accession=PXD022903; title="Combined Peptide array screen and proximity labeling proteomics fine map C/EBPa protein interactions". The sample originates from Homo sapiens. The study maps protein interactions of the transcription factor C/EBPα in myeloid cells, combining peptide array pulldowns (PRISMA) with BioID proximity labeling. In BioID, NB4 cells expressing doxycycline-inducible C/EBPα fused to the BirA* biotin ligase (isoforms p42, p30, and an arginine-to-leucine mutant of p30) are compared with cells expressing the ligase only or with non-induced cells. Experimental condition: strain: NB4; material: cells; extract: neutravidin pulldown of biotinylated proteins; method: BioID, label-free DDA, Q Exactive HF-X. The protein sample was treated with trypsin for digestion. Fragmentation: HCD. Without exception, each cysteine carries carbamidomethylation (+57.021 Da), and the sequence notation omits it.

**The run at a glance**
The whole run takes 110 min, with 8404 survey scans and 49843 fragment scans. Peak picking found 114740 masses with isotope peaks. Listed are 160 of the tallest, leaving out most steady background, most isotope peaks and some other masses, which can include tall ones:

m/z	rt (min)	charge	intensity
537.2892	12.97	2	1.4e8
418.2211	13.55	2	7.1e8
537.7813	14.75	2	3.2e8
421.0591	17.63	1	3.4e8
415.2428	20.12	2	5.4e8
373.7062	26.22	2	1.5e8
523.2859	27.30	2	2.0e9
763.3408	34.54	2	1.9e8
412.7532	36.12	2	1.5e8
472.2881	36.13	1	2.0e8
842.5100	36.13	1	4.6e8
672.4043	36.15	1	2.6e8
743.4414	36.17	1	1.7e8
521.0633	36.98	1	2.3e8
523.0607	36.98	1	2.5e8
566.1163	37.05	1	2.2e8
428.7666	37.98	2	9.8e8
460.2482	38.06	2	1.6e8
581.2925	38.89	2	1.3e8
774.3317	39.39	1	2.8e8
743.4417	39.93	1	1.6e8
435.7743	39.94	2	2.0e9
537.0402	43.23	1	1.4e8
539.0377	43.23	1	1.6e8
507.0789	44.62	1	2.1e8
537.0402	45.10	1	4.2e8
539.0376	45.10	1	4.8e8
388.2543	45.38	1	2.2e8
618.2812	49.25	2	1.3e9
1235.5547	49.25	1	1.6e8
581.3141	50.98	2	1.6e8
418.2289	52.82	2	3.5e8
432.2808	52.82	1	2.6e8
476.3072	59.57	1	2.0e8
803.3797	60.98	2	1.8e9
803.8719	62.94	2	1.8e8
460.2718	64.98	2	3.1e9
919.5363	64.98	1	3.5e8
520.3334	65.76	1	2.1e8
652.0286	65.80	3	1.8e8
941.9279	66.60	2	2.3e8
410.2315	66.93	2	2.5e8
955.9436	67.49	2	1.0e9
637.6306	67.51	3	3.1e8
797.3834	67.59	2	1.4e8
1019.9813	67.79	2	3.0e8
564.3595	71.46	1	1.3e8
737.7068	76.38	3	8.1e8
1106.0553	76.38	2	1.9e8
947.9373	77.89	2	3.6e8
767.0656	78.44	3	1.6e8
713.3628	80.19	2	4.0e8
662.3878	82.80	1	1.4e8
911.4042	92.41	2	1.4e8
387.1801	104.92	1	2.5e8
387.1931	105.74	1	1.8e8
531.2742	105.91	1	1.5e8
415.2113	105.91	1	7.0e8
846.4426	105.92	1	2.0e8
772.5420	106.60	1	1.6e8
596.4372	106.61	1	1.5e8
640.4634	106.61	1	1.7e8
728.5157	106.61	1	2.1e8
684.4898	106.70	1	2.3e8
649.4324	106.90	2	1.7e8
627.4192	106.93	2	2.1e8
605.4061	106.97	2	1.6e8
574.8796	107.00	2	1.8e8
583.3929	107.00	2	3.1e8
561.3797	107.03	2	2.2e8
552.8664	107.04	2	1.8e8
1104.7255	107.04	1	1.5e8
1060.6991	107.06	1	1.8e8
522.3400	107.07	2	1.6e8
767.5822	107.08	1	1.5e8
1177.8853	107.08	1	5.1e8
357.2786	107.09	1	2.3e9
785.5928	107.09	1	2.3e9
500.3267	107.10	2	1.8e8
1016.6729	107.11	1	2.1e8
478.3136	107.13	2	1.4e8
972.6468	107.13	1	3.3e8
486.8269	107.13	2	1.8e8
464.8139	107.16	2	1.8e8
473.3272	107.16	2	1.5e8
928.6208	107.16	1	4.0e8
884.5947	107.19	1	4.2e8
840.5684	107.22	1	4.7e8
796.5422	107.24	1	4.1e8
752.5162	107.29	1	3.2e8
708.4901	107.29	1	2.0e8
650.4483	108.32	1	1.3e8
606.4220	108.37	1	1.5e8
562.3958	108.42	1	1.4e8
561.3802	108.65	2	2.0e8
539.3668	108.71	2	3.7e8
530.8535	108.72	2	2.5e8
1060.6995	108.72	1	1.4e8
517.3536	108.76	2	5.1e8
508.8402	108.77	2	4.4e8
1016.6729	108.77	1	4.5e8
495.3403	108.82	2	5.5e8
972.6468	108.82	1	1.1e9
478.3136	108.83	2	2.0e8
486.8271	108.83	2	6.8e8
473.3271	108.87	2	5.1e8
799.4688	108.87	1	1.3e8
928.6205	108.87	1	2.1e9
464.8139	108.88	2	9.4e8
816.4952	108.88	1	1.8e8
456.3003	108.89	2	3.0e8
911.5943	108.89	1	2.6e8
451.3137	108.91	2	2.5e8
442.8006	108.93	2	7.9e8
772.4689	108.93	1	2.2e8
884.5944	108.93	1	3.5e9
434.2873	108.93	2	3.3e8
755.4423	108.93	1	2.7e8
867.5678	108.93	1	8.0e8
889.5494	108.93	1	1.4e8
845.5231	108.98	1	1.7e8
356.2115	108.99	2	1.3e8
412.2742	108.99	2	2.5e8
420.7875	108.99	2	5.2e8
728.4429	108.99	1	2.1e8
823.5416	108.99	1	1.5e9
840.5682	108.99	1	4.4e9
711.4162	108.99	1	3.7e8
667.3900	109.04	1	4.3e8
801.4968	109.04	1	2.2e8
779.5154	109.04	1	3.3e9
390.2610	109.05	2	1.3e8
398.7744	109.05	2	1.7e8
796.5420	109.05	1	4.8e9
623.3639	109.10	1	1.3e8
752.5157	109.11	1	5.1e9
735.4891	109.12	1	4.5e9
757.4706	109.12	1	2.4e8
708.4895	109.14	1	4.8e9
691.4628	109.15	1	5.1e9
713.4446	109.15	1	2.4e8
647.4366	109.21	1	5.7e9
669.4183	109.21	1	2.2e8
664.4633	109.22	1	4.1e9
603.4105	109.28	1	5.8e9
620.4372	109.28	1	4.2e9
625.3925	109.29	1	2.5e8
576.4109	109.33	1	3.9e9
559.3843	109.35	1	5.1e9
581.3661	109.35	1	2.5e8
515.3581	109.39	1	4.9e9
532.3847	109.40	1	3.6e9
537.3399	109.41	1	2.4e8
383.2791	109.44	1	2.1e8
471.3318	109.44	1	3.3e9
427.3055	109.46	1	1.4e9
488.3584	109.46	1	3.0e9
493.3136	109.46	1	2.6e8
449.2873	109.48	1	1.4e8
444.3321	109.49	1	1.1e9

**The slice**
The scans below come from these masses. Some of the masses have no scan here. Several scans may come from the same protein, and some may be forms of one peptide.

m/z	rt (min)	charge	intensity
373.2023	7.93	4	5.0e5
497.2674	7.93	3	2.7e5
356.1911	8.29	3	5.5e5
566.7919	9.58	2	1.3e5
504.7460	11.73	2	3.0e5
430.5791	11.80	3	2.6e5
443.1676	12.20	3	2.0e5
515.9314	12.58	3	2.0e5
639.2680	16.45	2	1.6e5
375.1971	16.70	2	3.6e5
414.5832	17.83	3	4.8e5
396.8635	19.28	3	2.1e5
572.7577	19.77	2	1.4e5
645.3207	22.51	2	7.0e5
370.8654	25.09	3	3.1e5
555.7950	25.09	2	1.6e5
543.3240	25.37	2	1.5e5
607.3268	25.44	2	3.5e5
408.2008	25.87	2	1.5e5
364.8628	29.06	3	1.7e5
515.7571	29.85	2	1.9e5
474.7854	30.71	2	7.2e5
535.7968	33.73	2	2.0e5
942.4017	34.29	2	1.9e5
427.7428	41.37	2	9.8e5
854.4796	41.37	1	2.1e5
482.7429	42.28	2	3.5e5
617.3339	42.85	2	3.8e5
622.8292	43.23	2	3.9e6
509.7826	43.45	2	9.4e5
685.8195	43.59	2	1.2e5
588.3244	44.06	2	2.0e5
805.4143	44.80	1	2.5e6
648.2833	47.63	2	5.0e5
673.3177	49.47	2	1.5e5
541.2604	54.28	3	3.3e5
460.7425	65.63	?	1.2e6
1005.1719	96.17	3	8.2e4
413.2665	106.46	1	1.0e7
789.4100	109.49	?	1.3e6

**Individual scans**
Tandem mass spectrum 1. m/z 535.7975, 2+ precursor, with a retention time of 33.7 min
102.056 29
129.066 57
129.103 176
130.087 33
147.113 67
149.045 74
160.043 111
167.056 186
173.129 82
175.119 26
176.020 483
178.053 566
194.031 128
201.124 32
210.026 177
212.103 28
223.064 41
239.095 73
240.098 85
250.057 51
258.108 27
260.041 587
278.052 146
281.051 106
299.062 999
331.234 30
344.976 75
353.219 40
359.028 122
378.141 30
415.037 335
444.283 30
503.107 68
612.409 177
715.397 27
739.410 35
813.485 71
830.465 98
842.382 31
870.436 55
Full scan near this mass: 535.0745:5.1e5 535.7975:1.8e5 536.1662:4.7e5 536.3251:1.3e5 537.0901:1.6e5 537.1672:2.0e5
Possible sequences:
1) EQSNPALAIK (confidence 90%)
Source protein: Cyclin-dependent kinase 7 (CDK7, P50613)
Peak annotations: a1 (102.056) | y1-H2O (129.103) | y1-NH3 (130.087) | y1 (147.113) | b2-H2O (240.098) | b2 (258.108) | y3 (331.234) | y6 (612.409) | y8 (813.485)

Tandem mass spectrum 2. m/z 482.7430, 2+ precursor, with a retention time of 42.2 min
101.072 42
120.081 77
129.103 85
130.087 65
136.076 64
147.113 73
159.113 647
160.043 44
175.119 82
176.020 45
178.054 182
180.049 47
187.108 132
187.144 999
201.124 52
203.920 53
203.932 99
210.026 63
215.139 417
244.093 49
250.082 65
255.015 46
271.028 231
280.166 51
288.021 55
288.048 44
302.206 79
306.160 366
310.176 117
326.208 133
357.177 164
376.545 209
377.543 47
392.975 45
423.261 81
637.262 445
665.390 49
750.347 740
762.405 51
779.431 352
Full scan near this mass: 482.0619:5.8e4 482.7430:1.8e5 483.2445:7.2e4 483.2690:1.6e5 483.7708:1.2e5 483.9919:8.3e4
Possible sequences:
1) TLLSEDMR (confidence 98%)
Source protein: Coiled-coil domain-containing protein 174 (CCDC174, Q6PII3)
Peak annotations: y1 (175.119) | a2 (187.144) | int(LS) (201.124) | b2 (215.139) | y2 (306.160) | y5 (637.262) | y6 (750.347)

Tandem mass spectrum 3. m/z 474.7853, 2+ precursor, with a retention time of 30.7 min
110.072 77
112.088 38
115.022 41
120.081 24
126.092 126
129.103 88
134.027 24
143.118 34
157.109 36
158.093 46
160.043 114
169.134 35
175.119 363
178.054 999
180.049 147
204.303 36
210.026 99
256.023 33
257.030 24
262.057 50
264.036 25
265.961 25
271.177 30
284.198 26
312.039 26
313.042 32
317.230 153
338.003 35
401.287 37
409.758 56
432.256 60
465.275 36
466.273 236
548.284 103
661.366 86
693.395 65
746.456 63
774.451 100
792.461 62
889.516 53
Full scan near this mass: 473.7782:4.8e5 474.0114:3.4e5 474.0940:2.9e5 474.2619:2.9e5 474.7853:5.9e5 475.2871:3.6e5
Possible sequences:
1) RVYEILR (confidence 99%)
Source protein: Histone acetyltransferase type B catalytic subunit (HAT1, O14929)
Peak annotations: imm. R-NH3 (112.088) | y1-H2O (157.109) | y1-NH3 (158.093) | y1 (175.119) | y2-NH3 (271.177) | y3 (401.287) | p-NH3++ (466.273) | b4 (548.284) | b5 (661.366) | y5 (693.395) | a6 (746.456) | b6 (774.451) | y6 (792.461)

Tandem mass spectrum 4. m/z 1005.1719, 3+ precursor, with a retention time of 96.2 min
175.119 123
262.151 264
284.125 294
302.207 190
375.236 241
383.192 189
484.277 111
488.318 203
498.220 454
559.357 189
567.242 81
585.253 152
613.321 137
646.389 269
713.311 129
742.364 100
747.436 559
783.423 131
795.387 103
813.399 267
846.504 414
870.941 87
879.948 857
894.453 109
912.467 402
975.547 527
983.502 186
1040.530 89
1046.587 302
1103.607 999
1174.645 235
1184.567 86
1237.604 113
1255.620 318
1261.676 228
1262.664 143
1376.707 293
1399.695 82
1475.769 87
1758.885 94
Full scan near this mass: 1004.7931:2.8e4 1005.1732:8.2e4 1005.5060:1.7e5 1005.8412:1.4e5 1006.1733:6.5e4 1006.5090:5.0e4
Possible sequences:
1) EAGLLEEAVAGSGAPGEVDSAGAEVTSALLSR (confidence 99%)
Source protein: Transcription initiation factor TFIID subunit 5 (TAF5, Q15542)
Peak annotations: y1 (175.119) | y2 (262.151) | int(PGE) (284.125) | y3 (375.236) | int(PGEV) (383.192) | b5 (484.277) | y4 (488.318) | int(PGEVD) (498.220) | y5 (559.357) | int(PGEVDS) (585.253) | b6 (613.321) | y6 (646.389) | b7 (742.364) | y7 (747.436) | b8-H2O (795.387) | b8 (813.399) | y8 (846.504) | y18-H2O++ (870.941) | y18++ (879.948) | b9-H2O (894.453) | b9 (912.467) | y9 (975.547) | b10 (983.502) | b11 (1040.530) | y10 (1046.587) | y11 (1103.607) | y12 (1174.645) | b14-H2O (1237.604) | b14 (1255.620) | y13 (1261.676) | y14 (1376.707) | y15 (1475.769) | y18 (1758.885)

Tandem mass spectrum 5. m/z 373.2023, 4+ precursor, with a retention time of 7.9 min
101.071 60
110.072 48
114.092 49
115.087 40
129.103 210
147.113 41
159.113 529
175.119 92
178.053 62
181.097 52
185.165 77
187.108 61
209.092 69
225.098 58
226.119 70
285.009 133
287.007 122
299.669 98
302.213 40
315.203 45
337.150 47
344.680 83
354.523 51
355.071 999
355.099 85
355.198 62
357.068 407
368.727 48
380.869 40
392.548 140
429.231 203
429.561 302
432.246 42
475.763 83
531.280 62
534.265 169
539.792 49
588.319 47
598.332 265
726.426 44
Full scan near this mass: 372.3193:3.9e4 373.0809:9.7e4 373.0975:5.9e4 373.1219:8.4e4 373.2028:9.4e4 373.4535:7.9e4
Possible sequences:
1) SVQPQSHKPQPTR (confidence 99%)
Source protein: La-related protein 1 (LARP1, Q6PKG0)
Peak annotations: imm. Q (101.071) | imm. H (110.072) | a2 (159.113) | y1 (175.119) | b2 (187.108) | y5++ (299.669) | y10+++ (392.548) | y7++ (432.246) | y8++ (475.763) | y9-NH3++ (531.280) | y9++ (539.792) | y10++ (588.319) | y5 (598.332) | y6 (726.426)

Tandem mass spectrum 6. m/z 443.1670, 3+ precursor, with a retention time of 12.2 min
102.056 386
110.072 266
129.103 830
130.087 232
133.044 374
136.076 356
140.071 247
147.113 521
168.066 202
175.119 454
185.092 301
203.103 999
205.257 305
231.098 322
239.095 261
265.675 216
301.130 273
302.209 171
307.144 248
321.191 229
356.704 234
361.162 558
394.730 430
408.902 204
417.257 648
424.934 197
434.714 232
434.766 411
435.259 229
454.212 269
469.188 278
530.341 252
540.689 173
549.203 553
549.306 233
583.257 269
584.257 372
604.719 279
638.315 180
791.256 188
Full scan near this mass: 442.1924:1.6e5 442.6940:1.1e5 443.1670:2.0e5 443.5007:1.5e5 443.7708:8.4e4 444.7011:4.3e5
Possible sequences:
1) TECGECHFCK (confidence 99%)
Source protein: Lysine-specific demethylase 2B (KDM2B, Q8NHM5)
Peak annotations: imm. E (102.056) | imm. H (110.072) | y1-H2O (129.103) | y1-NH3 (130.087) | imm. C(cam) (133.044) | y1 (147.113) | a2 (203.103) | b2 (231.098) | y2 (307.144) | y3 (454.212) | y7++ (469.188) | y8-NH3++ (540.689) | y8++ (549.203) | y9-H2O++ (604.719)

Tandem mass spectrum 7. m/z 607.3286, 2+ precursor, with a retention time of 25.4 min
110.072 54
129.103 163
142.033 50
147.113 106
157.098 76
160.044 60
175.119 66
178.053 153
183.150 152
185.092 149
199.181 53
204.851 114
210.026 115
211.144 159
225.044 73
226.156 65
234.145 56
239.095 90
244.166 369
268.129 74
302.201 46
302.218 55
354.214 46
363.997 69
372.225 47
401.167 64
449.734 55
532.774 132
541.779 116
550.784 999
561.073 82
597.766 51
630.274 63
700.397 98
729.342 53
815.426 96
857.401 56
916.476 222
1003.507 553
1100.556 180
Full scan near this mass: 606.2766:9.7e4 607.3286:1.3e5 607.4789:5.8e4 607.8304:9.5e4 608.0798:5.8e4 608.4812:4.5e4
Possible sequences:
1) IPSTDTQVQPK (confidence 99%)
Source protein: Cip1-interacting zinc finger protein (CIZ1, Q9ULV3)
Peak annotations: y1-H2O (129.103) | y1 (147.113) | int(PS-CO) (157.098) | a2 (183.150) | int(PS) (185.092) | b2 (211.144) | y2-H2O (226.156) | y2 (244.166) | y3-H2O (354.214) | y3 (372.225) | int(PSTD) (401.167) | y8-H2O++ (449.734) | y10-H2O++ (541.779) | y10++ (550.784) | int(PSTDTQ) (630.274) | y6 (700.397) | y7 (815.426) | y8 (916.476) | y9 (1003.507) | y10 (1100.556)

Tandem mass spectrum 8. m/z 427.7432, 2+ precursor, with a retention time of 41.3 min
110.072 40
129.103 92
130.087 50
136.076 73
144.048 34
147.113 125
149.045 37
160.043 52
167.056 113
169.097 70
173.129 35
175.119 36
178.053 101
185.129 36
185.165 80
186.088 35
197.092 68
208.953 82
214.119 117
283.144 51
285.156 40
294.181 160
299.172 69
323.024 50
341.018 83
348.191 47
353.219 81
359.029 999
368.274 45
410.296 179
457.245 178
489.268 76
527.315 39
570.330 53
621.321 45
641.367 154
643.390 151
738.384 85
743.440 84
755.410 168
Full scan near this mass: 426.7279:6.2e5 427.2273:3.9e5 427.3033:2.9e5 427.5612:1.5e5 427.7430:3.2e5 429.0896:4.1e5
Possible sequences:
1) VNAIYFK (confidence 95%)
2) VNALYFK (confidence 5%)
Leucine and isoleucine cannot be told apart here.
Source protein: Serpin B3 (SERPINB3, P29508) (or a close relative)
Peak annotations, assuming the first: y1-H2O (129.103) | y1-NH3 (130.087) | imm. Y (136.076) | y1 (147.113) | b2-NH3 (197.092) | b2 (214.119) | b3 (285.156) | y2 (294.181) | int(NAI) (299.172) | int(AIY) (348.191) | y3 (457.245) | y4 (570.330) | y5 (641.367) | y6-NH3 (738.384) | y6 (755.410)

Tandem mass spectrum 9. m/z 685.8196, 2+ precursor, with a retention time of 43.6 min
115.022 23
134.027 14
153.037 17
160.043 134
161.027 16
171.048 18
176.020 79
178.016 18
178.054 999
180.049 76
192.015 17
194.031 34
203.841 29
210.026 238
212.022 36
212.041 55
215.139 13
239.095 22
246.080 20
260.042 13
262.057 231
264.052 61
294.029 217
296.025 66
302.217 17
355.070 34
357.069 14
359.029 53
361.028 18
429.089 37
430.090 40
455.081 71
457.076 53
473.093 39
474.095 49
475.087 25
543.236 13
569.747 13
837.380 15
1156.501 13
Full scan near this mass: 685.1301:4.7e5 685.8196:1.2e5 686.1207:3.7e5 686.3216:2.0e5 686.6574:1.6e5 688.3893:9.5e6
Possible sequences:
1) ITATM[+15.9949]DDMLSTR (confidence 90%)
Source protein: AT-rich interactive domain-containing protein 1A (ARID1A, O14497)
Peak annotations: b2 (215.139) | y9++ (543.236) | y10-H2O++ (569.747) | y7 (837.380) | y10 (1156.501)

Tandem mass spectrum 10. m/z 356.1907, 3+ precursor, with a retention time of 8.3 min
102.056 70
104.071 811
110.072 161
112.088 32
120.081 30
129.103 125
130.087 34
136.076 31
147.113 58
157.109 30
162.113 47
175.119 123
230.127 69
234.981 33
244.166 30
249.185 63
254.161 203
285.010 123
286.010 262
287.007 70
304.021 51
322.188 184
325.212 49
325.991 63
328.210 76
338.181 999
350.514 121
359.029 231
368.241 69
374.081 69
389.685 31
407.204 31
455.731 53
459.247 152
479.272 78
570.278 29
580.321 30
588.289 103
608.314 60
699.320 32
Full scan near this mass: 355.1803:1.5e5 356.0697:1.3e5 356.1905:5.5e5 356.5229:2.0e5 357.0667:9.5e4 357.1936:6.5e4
Possible sequences:
1) RPPQEHFR (confidence 99%)
Source protein: RNA-binding protein 12B (RBM12B, Q8IXT5)
Peak annotations: imm. E (102.056) | imm. H (110.072) | imm. R-NH3 (112.088) | imm. F (120.081) | y1-H2O (157.109) | y1 (175.119) | y3++ (230.127) | b2 (254.161) | y2 (322.188) | p-NH3+++ (350.514) | y6++ (407.204) | y7++ (455.731) | y3 (459.247) | b4 (479.272) | y4-H2O (570.278) | a5 (580.321) | y4 (588.289) | b5 (608.314) | y5-NH3 (699.320)

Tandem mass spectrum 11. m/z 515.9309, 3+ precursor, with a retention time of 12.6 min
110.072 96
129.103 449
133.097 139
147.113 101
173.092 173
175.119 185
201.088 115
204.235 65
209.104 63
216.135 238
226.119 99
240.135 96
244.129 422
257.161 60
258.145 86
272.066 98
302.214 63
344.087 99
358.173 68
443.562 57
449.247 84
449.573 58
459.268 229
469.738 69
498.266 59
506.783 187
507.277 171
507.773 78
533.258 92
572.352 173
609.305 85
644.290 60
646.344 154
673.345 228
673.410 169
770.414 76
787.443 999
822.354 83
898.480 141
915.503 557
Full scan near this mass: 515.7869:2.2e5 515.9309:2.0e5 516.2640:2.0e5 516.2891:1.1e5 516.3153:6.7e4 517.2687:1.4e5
Possible sequences:
1) AEKDAEQKIEEQK (confidence 99%)
Source protein: Coiled-coil domain-containing protein 174 (CCDC174, Q6PII3)
Peak annotations: y1-H2O (129.103) | y1 (147.113) | a2 (173.092) | b2 (201.088) | y2-H2O (257.161) | y2-NH3 (258.145) | b9-H2O++ (498.266) | y4 (533.258) | y10++ (609.305) | b6 (644.290) | y5 (646.344)

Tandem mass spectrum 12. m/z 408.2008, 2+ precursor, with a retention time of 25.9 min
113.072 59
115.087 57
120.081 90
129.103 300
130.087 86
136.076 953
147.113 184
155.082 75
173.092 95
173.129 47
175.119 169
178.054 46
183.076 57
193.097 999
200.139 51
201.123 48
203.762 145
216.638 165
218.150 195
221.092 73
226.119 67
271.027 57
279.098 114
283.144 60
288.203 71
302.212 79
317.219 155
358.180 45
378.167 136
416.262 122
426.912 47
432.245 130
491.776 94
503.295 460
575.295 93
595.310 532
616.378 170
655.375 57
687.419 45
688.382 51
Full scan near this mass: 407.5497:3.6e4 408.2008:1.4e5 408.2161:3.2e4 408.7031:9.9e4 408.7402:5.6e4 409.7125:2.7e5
Possible sequences:
1) GYYDVAK (confidence 99%)
Source protein: Ankyrin repeat domain-containing protein 11 (ANKRD11, Q6UB99) (or a close relative)
Peak annotations: y1-H2O (129.103) | y1-NH3 (130.087) | imm. Y (136.076) | y1 (147.113) | a2 (193.097) | y2-H2O (200.139) | y2-NH3 (201.123) | y2 (218.150) | b2 (221.092) | int(YD) (279.098) | y3 (317.219) | int(YDV) (378.167) | y4 (432.245) | y5 (595.310)

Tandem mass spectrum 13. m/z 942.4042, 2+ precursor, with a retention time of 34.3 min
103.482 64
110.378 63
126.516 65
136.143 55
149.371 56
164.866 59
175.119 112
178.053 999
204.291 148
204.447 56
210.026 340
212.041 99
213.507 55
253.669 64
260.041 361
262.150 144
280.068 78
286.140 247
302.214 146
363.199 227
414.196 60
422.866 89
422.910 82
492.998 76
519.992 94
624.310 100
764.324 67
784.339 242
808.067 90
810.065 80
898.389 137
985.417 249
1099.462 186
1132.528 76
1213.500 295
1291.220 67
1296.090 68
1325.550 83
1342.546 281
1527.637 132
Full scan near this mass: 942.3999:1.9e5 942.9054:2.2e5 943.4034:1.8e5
Possible sequences:
1) GLDAGQENNSNCNFTSR (confidence 99%)
Source protein: Zinc finger and BTB domain-containing protein 44 (ZBTB44, Q8NCP5)
Peak annotations: y1 (175.119) | y2 (262.150) | b3 (286.140) | y3 (363.199) | b5 (414.196) | y5 (624.310) | y13++ (764.324) | y6 (784.339) | y7 (898.389) | y8 (985.417) | y9 (1099.462) | y10 (1213.500) | y11 (1342.546) | y13 (1527.637)

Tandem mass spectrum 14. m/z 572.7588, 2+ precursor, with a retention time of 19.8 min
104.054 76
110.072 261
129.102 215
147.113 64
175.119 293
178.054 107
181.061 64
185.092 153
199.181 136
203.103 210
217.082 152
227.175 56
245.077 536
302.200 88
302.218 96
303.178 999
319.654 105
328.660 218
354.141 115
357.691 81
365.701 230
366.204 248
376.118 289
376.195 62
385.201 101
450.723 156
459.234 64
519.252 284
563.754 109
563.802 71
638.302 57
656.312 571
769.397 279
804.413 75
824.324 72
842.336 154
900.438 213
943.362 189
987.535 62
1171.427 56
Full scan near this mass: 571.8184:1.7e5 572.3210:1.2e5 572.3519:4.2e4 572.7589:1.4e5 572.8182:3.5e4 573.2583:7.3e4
Possible sequences:
1) DEMLHTDQR (confidence 99%)
Source protein: AT-rich interactive domain-containing protein 1A (ARID1A, O14497)
Peak annotations: imm. M (104.054) | imm. H (110.072) | y1 (175.119) | a2 (217.082) | b2 (245.077) | y2 (303.178) | y5-H2O++ (319.654) | y5++ (328.660) | int(HTD) (354.141) | b3 (376.118) | y6-H2O++ (376.195) | y6++ (385.201) | y7++ (450.723) | y4 (519.252) | p-H2O++ (563.754) | y5-H2O (638.302) | y5 (656.312) | y6 (769.397) | b7-H2O (824.324) | b7 (842.336) | y7 (900.438)

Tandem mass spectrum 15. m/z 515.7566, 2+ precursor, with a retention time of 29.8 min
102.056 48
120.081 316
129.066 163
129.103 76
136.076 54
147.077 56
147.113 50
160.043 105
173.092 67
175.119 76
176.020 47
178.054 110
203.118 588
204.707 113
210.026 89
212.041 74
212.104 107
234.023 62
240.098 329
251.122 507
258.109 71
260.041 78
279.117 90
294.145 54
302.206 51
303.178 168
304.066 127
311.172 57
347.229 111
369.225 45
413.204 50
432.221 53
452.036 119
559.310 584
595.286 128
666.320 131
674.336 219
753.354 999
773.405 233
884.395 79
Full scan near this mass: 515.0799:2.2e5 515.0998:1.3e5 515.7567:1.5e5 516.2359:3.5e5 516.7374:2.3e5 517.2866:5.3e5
Possible sequences:
1) EQVDPDSLK (confidence 99%)
Source protein: Schlafen family member 13 (SLFN13, Q68D06)
Peak annotations: a1 (102.056) | y1-H2O (129.103) | y1 (147.113) | b2-H2O (240.098) | b2 (258.109) | y3 (347.229) | int(PDSL) (413.204) | y5 (559.310) | y6 (674.336) | y7 (773.405) | b8 (884.395)

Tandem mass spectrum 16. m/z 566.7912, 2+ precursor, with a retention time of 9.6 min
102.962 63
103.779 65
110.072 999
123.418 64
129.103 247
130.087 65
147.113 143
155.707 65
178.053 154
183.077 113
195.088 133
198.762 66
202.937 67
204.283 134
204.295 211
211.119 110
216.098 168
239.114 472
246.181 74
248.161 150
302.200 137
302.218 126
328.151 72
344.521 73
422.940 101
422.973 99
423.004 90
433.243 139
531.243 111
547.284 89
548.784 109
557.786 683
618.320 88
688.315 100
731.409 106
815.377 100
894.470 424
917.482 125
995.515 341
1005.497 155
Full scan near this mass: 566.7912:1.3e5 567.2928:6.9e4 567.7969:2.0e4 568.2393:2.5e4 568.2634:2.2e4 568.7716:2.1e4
Possible sequences:
1) HTYLANGQTK (confidence 99%)
Source protein: Thioredoxin-interacting protein (TXNIP, Q9H3M7)
Peak annotations: imm. H (110.072) | y1-H2O (129.103) | y1-NH3 (130.087) | y1 (147.113) | a2 (211.119) | b2 (239.114) | y2 (248.161) | y4 (433.243) | y5 (547.284) | p-H2O++ (557.786) | y6 (618.320) | y7 (731.409) | y8 (894.470) | y9 (995.515)

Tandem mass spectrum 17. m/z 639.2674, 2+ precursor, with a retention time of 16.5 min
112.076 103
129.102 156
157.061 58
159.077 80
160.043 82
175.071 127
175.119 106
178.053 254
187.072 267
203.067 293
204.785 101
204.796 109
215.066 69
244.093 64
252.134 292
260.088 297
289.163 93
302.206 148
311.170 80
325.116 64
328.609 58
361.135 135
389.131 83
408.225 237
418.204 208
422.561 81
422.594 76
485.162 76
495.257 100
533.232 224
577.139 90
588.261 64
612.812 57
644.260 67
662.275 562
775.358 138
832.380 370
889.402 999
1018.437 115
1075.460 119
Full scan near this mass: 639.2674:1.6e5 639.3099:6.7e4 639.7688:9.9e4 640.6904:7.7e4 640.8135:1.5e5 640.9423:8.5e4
Possible sequences:
1) SDGEGGIEDENR (confidence 99%)
Source protein: Nuclear pore complex protein Nup205 (NUP205, Q92621)
Peak annotations: int(GE-CO) (159.077) | a2 (175.071) | y1 (175.119) | int(GE) (187.072) | b2 (203.067) | int(EN) (244.093) | b3 (260.088) | y2 (289.163) | a4 (361.135) | b4 (389.131) | y3 (418.204) | b6-H2O (485.162) | y4 (533.232) | y5-H2O (644.260) | y5 (662.275) | y6 (775.358) | y7 (832.380) | y8 (889.402) | y9 (1018.437) | y10 (1075.460)

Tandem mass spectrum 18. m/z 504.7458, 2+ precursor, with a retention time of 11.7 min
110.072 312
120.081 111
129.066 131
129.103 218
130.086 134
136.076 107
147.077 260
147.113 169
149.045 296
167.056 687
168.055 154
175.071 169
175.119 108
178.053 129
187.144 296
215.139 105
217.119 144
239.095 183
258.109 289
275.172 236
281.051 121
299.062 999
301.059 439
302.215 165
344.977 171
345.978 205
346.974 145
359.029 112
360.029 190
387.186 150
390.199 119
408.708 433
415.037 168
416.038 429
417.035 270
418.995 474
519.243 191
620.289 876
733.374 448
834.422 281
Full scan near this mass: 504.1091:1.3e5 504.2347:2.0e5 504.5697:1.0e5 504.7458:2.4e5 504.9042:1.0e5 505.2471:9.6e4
Possible sequences:
1) SSTLTEDGAK (confidence 99%)
Source protein: AT-rich interactive domain-containing protein 1A (ARID1A, O14497)
Peak annotations: y1-H2O (129.103) | y1-NH3 (130.086) | a2 (147.077) | y1 (147.113) | b2 (175.071) | b3-H2O (258.109) | y3 (275.172) | y4 (390.199) | y8-H2O++ (408.708) | y5 (519.243) | y6 (620.289) | y7 (733.374) | y8 (834.422)

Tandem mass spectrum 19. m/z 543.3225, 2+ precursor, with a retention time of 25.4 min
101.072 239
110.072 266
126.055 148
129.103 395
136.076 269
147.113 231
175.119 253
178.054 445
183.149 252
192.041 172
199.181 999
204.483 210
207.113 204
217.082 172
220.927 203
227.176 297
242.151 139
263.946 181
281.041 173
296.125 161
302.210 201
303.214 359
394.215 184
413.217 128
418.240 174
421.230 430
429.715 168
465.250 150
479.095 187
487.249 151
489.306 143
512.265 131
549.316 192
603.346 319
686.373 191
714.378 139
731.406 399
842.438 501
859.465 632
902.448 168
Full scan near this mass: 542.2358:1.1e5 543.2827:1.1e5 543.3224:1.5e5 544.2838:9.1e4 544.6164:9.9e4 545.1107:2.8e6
Possible sequences:
1) LLQQNTQLK (confidence 99%)
Source protein: Transcription factor AP-4 (TFAP4, Q01664)
Peak annotations: imm. Q (101.072) | y1-H2O (129.103) | y1 (147.113) | a2 (199.181) | b2 (227.176) | y7-H2O++ (421.230) | y4 (489.306) | y5 (603.346) | y6-NH3 (714.378) | y6 (731.406) | y7-NH3 (842.438) | y7 (859.465)

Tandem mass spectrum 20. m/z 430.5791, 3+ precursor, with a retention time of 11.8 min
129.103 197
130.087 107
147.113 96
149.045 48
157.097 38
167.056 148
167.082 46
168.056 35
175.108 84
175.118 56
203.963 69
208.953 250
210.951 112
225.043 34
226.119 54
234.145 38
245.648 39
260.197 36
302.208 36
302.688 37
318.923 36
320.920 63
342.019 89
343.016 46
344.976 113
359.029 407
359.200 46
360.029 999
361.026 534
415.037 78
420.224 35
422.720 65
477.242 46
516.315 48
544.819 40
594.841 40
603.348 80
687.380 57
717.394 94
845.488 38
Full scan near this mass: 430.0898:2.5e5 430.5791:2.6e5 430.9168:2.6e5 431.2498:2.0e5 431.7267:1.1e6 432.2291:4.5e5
Possible sequences:
1) TTNKKPSIWSK (confidence 90%)
Source protein: Coiled-coil domain-containing protein 174 (CCDC174, Q6PII3)
Peak annotations: y1-H2O (129.103) | y1-NH3 (130.087) | y1 (147.113) | a2 (175.108) | y2 (234.145) | y6++ (359.200) | y3 (420.224) | y10++ (594.841) | y6 (717.394) | y7 (845.488)

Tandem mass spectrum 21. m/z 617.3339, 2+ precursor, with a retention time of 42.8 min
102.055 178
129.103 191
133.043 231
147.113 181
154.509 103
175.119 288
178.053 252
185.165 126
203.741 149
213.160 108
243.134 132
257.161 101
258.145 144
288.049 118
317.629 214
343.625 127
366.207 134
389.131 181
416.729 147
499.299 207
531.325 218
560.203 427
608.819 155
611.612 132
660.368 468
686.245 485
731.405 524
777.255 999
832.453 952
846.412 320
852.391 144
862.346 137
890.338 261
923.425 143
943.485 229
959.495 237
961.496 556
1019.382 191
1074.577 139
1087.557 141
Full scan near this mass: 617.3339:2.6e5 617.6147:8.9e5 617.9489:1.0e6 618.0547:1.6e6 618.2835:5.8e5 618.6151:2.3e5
Possible sequences:
1) RNEFLGELQK (confidence 70%)
Source protein: Septin-6 (SEPTIN6, Q14141) (or a close relative), if the peptide is right
Peak annotations: imm. E (102.055) | y1-H2O (129.103) | y1 (147.113) | y2-H2O (257.161) | y2-NH3 (258.145) | p-NH3++ (608.819) | b7 (846.412) | b8 (959.495) | b9 (1087.557)

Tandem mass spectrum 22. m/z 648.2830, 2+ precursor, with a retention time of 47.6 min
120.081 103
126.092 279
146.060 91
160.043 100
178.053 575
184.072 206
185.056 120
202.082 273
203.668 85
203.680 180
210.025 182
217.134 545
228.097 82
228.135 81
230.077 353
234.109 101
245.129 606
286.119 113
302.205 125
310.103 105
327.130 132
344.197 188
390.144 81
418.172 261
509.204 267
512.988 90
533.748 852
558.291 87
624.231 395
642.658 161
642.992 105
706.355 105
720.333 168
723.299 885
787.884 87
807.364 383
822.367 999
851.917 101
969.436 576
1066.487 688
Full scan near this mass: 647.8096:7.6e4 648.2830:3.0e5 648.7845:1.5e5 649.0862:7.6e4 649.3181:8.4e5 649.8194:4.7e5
Possible sequences:
1) NDPFVVDCSDK (confidence 99%)
Source protein: AT-rich interactive domain-containing protein 1A (ARID1A, O14497)
Peak annotations: imm. F (120.081) | a2 (202.082) | int(PF-CO) (217.134) | b2 (230.077) | int(PF) (245.129) | b3-NH3 (310.103) | b3 (327.130) | int(PFV) (344.197) | y4 (509.204) | y9++ (533.748) | int(PFVVD) (558.291) | y5 (624.231) | y6 (723.299) | y7 (822.367) | y8 (969.436) | y9 (1066.487)

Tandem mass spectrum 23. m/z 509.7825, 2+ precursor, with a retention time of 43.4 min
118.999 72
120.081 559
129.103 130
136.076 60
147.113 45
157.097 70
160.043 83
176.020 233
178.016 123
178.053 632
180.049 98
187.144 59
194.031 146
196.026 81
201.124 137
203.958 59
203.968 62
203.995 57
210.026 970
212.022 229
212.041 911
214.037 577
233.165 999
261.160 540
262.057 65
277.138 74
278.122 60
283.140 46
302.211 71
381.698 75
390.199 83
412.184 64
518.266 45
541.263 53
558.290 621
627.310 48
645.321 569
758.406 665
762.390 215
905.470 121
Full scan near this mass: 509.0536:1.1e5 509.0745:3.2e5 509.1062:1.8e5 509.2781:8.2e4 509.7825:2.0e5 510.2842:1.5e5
Possible sequences:
1) LFISPANEK (confidence 99%)
Source protein: Coiled-coil domain-containing protein 174 (CCDC174, Q6PII3)
Peak annotations: imm. F (120.081) | y1-H2O (129.103) | y1 (147.113) | int(IS) (201.124) | a2 (233.165) | b2 (261.160) | int(PAN) (283.140) | y3 (390.199) | int(PANE) (412.184) | y5-NH3 (541.263) | y5 (558.290) | y6-H2O (627.310) | y6 (645.321) | y7 (758.406) | y8 (905.470)

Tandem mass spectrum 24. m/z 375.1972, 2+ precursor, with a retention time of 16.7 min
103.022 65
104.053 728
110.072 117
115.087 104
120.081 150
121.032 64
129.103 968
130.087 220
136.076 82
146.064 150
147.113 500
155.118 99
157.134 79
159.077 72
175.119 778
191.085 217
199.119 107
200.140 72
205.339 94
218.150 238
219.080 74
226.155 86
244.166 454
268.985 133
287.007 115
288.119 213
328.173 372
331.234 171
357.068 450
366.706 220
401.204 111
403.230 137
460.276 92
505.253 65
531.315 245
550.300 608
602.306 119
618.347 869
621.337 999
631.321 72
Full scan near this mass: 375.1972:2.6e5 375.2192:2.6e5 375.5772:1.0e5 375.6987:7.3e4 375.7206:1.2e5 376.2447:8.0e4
Possible sequences:
1) MSAELAK (confidence 99%)
Source protein: La-related protein 1 (LARP1, Q6PKG0)
Peak annotations: imm. M (104.053) | y1-H2O (129.103) | y1-NH3 (130.087) | y1 (147.113) | a2 (191.085) | y2-H2O (200.140) | y2 (218.150) | b2 (219.080) | int(SAE) (288.119) | y3 (331.234) | int(SAEL) (401.204) | y4 (460.276) | y5 (531.315) | y6 (618.347)

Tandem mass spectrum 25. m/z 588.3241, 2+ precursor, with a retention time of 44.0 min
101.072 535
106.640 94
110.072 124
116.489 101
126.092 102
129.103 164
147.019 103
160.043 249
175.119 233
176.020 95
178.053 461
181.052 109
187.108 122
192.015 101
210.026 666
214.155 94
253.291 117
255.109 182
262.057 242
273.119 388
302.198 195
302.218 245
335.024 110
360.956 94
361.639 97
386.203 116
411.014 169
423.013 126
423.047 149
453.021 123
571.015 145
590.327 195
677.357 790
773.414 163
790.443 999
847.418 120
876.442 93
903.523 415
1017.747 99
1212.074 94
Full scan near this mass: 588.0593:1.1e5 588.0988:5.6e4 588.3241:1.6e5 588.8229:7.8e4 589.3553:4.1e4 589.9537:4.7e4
Possible sequences:
1) GSQILSLNSTR (confidence 99%)
Source protein: Beta-alanine-activating enzyme (AASDH, Q4L235)
Peak annotations: imm. Q (101.072) | y1 (175.119) | b3-H2O (255.109) | b3 (273.119) | b4 (386.203) | y5 (590.327) | y6 (677.357) | y7-NH3 (773.414) | y7 (790.443) | y8 (903.523)

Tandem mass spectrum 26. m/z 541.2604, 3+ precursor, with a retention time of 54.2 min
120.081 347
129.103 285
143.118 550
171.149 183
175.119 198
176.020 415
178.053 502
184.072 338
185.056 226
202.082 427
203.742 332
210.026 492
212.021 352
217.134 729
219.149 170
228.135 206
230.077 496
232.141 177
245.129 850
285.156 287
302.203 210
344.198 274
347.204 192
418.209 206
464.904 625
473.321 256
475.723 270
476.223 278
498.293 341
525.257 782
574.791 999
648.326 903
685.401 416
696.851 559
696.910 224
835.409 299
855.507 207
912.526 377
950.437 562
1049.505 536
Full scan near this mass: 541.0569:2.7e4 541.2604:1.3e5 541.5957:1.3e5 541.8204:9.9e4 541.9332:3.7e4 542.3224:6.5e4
Compared with scan 22, this peptide measures about 326.21 Da heavier. The peaks in common include that scan's b2. Moved by the same mass, divided by the ion's charge: that scan's y4 to 835.409 (y7 here), y5 to 950.437 (y8 here), y6 to 1049.505 (y9 here), y9++ to 696.851 (y12++ here).
Possible sequences:
1) NDPFVVDCSDKLGR (confidence 99%)
Source protein: AT-rich interactive domain-containing protein 1A (ARID1A, O14497)
Peak annotations: imm. F (120.081) | y1 (175.119) | a2 (202.082) | int(PF-CO) (217.134) | b2 (230.077) | y2 (232.141) | int(PF) (245.129) | int(PFV) (344.198) | y7++ (418.209) | y12+++ (464.904) | y4 (473.321) | y8++ (475.723) | y8++ isotope (476.223) | y9++ (525.257) | y10++ (574.791) | y11++ (648.326) | y12++ (696.851) | y7 (835.409) | y8 (950.437) | y9 (1049.505)

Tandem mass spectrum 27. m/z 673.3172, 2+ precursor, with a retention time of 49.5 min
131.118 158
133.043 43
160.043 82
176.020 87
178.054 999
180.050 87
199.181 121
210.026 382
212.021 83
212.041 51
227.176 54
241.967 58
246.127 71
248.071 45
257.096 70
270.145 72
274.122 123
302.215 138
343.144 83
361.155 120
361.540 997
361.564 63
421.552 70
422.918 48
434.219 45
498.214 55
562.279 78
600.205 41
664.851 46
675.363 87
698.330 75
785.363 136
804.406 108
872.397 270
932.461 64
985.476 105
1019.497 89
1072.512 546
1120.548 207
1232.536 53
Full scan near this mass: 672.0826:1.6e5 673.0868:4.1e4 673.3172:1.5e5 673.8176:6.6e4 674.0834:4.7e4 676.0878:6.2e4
Possible sequences:
1) ICSLSSSLYCR (confidence 99%)
Source protein: Schlafen family member 13 (SLFN13, Q68D06)
Peak annotations: imm. C(cam) (133.043) | a2 (246.127) | b2 (274.122) | b3-H2O (343.144) | b3 (361.155) | y3 (498.214) | y5 (698.330) | y6 (785.363) | y7 (872.397) | y8 (985.476) | y9 (1072.512) | y10 (1232.536)
Probably mixed in: LLTSQELQMQR/2 at m/z 673.86, with b2 (227.176) | y3 (434.219) | y4 (562.279) | y5 (675.363) | y6 (804.406) | y7 (932.461) | y8 (1019.497) | y9 (1120.548)

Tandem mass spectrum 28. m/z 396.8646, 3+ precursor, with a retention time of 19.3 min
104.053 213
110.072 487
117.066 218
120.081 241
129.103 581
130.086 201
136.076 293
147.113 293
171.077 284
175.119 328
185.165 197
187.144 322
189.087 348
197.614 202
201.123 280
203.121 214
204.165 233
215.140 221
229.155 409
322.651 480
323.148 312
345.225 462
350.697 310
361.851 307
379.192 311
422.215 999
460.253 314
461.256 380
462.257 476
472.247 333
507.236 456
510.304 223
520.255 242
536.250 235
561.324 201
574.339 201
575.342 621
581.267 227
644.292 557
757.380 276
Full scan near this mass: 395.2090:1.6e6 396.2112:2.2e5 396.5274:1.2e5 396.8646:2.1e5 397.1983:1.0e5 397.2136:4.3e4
Possible sequences:
1) SGTSVLHMNSR (confidence 98%)
Source protein: Schlafen family member 13 (SLFN13, Q68D06)
Peak annotations: imm. M (104.053) | imm. H (110.072) | a2 (117.066) | y1 (175.119) | y5++ (322.651) | y6++ (379.192) | y8++ (472.247) | y4 (507.236) | y5 (644.292) | y6 (757.380)

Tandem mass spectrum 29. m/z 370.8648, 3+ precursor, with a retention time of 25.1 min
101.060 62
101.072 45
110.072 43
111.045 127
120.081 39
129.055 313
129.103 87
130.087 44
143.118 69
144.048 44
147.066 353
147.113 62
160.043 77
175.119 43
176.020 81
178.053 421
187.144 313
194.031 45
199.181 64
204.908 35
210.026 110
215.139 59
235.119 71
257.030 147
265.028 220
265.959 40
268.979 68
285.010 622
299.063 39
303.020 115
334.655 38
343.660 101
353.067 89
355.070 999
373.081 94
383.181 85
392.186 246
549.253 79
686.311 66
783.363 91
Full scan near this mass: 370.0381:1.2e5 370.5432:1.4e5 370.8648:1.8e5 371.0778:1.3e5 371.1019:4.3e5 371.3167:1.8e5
Possible sequences:
1) TLIPHTDGEK (confidence 99%)
Source protein: Transcription factor AP-4 (TFAP4, Q01664)
Peak annotations: imm. H (110.072) | y1-H2O (129.103) | y1-NH3 (130.087) | y1 (147.113) | a2 (187.144) | b2 (215.139) | y6-H2O++ (334.655) | y6++ (343.660) | y7-H2O++ (383.181) | y7++ (392.186) | y5 (549.253) | y6 (686.311) | y7 (783.363)

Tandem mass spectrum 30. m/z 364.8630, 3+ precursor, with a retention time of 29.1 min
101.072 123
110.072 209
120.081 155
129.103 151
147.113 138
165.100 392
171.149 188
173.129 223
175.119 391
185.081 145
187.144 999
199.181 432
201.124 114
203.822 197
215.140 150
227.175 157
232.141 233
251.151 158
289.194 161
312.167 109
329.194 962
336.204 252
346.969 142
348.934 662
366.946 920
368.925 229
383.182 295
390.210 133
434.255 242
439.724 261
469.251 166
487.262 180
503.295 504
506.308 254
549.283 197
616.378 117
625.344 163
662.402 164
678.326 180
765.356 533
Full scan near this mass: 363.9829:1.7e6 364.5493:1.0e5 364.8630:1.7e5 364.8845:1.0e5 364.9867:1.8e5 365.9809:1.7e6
Compared with scan 2, the neutral mass is about 128.10 Da heavier. Shared peaks include that scan's b2. Moved by the same mass: that scan's y2 to 434.255 (y3 here), y5 to 765.356 (y6 here).
Possible sequences:
1) TLLSEDMRK (confidence 99%)
Source protein: Coiled-coil domain-containing protein 174 (CCDC174, Q6PII3)
Peak annotations: y1-H2O (129.103) | y1 (147.113) | a2 (187.144) | b2 (215.140) | y6++ (383.182) | y3 (434.255) | y7++ (439.724) | y8-H2O++ (487.262) | y4 (549.283) | y5 (678.326) | y6 (765.356)
Probably mixed in: VVHLGVGTPGR/3 at m/z 364.55, with y1 (175.119) | y2 (232.141) | y3 (329.194) | b3 (336.204) | b5 (506.308) | b7 (662.402)

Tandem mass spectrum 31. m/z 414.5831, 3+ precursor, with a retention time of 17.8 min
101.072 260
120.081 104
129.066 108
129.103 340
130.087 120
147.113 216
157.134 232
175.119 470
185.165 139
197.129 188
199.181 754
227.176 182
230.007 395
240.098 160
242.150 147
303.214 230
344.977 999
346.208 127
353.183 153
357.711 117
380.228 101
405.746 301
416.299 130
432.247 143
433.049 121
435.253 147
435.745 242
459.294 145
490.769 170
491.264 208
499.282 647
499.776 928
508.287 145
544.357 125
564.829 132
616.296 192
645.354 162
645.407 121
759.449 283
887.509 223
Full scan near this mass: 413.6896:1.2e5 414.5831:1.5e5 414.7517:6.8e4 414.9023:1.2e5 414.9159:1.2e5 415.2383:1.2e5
Relative to scan 19, the neutral mass is about 156.10 Da heavier. The peaks in common include scan 19's b2. Shifted by that mass: scan 19's y1 to 303.214 (y2 here), y4 to 645.407 (y5 here), y5 to 759.449 (y6 here), y6 to 887.509 (y7 here).
Possible sequences:
1) LLQQNTQLKR (confidence 99%)
Source protein: Transcription factor AP-4 (TFAP4, Q01664)
Peak annotations: imm. Q (101.072) | y1 (175.119) | a2 (199.181) | b2 (227.176) | int(LQ) (242.150) | y2 (303.214) | y6++ (380.228) | y3 (416.299) | y7-H2O++ (435.253) | y7-NH3++ (435.745) | y8-H2O++ (499.282) | y8-NH3++ (499.776) | y8++ (508.287) | y4 (544.357) | y9++ (564.829) | y5 (645.407) | y6 (759.449) | y7 (887.509)

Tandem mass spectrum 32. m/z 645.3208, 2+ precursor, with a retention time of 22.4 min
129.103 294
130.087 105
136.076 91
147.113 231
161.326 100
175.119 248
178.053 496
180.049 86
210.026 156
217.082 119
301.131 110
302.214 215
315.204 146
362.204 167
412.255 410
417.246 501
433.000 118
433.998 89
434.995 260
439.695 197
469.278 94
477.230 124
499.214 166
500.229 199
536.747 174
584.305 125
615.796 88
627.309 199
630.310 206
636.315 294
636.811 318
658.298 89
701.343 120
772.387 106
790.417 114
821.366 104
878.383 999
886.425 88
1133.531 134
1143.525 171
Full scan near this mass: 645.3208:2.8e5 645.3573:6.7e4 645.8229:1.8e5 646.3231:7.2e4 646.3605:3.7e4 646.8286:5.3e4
Possible sequences:
1) RPMDGTYGPPAK (confidence 99%)
Source protein: AT-rich interactive domain-containing protein 1A (ARID1A, O14497)
Peak annotations: y1-H2O (129.103) | y1-NH3 (130.087) | imm. Y (136.076) | y1 (147.113) | y3 (315.204) | y4 (412.255) | b8++ (439.695) | y5 (469.278) | b4 (500.229) | b10++ (536.747) | p-H2O++ (636.315) | p-NH3++ (636.811) | b6 (658.298) | y8 (790.417) | b7 (821.366) | b8 (878.383) | y11 (1133.531) | b11 (1143.525)

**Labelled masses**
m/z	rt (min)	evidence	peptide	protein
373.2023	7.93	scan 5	SVQPQSHKPQPTR	LARP1
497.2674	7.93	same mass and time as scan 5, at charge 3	SVQPQSHKPQPTR	LARP1
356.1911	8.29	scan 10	RPPQEHFR	RBM12B
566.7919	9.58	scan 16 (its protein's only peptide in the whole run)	HTYLANGQTK	TXNIP (rests on one peptide)
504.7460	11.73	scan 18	SSTLTEDGAK	ARID1A
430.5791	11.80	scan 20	TTNKKPSIWSK	CCDC174
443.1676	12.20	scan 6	TECGECHFCK	KDM2B
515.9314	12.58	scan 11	AEKDAEQKIEEQK	CCDC174
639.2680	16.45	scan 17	SDGEGGIEDENR	NUP205
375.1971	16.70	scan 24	MSAELAK	LARP1
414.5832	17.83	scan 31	LLQQNTQLKR	TFAP4
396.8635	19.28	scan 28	SGTSVLHMNSR	SLFN13
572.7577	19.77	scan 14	DEMLHTDQR	ARID1A
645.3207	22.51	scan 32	RPMDGTYGPPAK	ARID1A
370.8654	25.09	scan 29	TLIPHTDGEK	TFAP4
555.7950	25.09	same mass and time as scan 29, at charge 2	TLIPHTDGEK	TFAP4
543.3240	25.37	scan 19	LLQQNTQLK	TFAP4
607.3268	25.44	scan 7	IPSTDTQVQPK	CIZ1
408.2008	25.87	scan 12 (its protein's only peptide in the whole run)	GYYDVAK	ANKRD11 (or a close relative) (rests on one peptide)
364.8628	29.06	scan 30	TLLSEDMRK	CCDC174
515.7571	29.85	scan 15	EQVDPDSLK	SLFN13
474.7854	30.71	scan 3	RVYEILR	HAT1
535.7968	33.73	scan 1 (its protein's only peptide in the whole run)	EQSNPALAIK	CDK7 (rests on one peptide)
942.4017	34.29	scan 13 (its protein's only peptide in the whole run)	GLDAGQENNSNCNFTSR	ZBTB44 (rests on one peptide)
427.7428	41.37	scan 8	VNAIYFK	SERPINB3 (or a close relative)
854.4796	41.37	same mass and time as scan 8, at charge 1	VNAIYFK	SERPINB3 (or a close relative)
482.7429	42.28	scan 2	TLLSEDMR	CCDC174
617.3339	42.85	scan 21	RNEFLGELQK (uncertain)	SEPTIN6 (or a close relative), if the peptide is right
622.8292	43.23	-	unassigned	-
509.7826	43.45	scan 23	LFISPANEK	CCDC174
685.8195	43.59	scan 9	ITATM[+15.9949]DDMLSTR	ARID1A
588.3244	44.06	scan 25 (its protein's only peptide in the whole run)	GSQILSLNSTR	AASDH (rests on one peptide)
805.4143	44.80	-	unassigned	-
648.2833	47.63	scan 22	NDPFVVDCSDK	ARID1A
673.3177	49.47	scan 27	ICSLSSSLYCR	SLFN13
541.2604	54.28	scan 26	NDPFVVDCSDKLGR	ARID1A
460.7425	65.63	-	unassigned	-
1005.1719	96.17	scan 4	EAGLLEEAVAGSGAPGEVDSAGAEVTSALLSR	TAF5
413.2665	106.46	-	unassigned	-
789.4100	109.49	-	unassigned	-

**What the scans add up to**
- Scans 2, 11, 20, 23 and 30: 5 peptides of Coiled-coil domain-containing protein 174 (CCDC174, Q6PII3). These scans cover residues 46-56, 65-77 and 194-211 of its 467 residues.
- Scans 5 and 24: 2 peptides of La-related protein 1 (LARP1, Q6PKG0). These scans cover residues 186-198 and 671-677 of its 1096 residues.
- Scans 9, 14, 18, 22, 26 and 32: 6 peptides of AT-rich interactive domain-containing protein 1A (ARID1A, O14497). These scans cover residues 1371-1382, 1530-1538, 1820-1833 and 1907-1928 of its 2285 residues.
- Scans 15, 27 and 28: 3 peptides of Schlafen family member 13 (SLFN13, Q68D06). These scans cover residues 127-148 and 262-270 of its 897 residues.
- Scans 19, 29 and 31: 3 peptides of Transcription factor AP-4 (TFAP4, Q01664). These scans cover residues 73-82 and 106-115 of its 338 residues.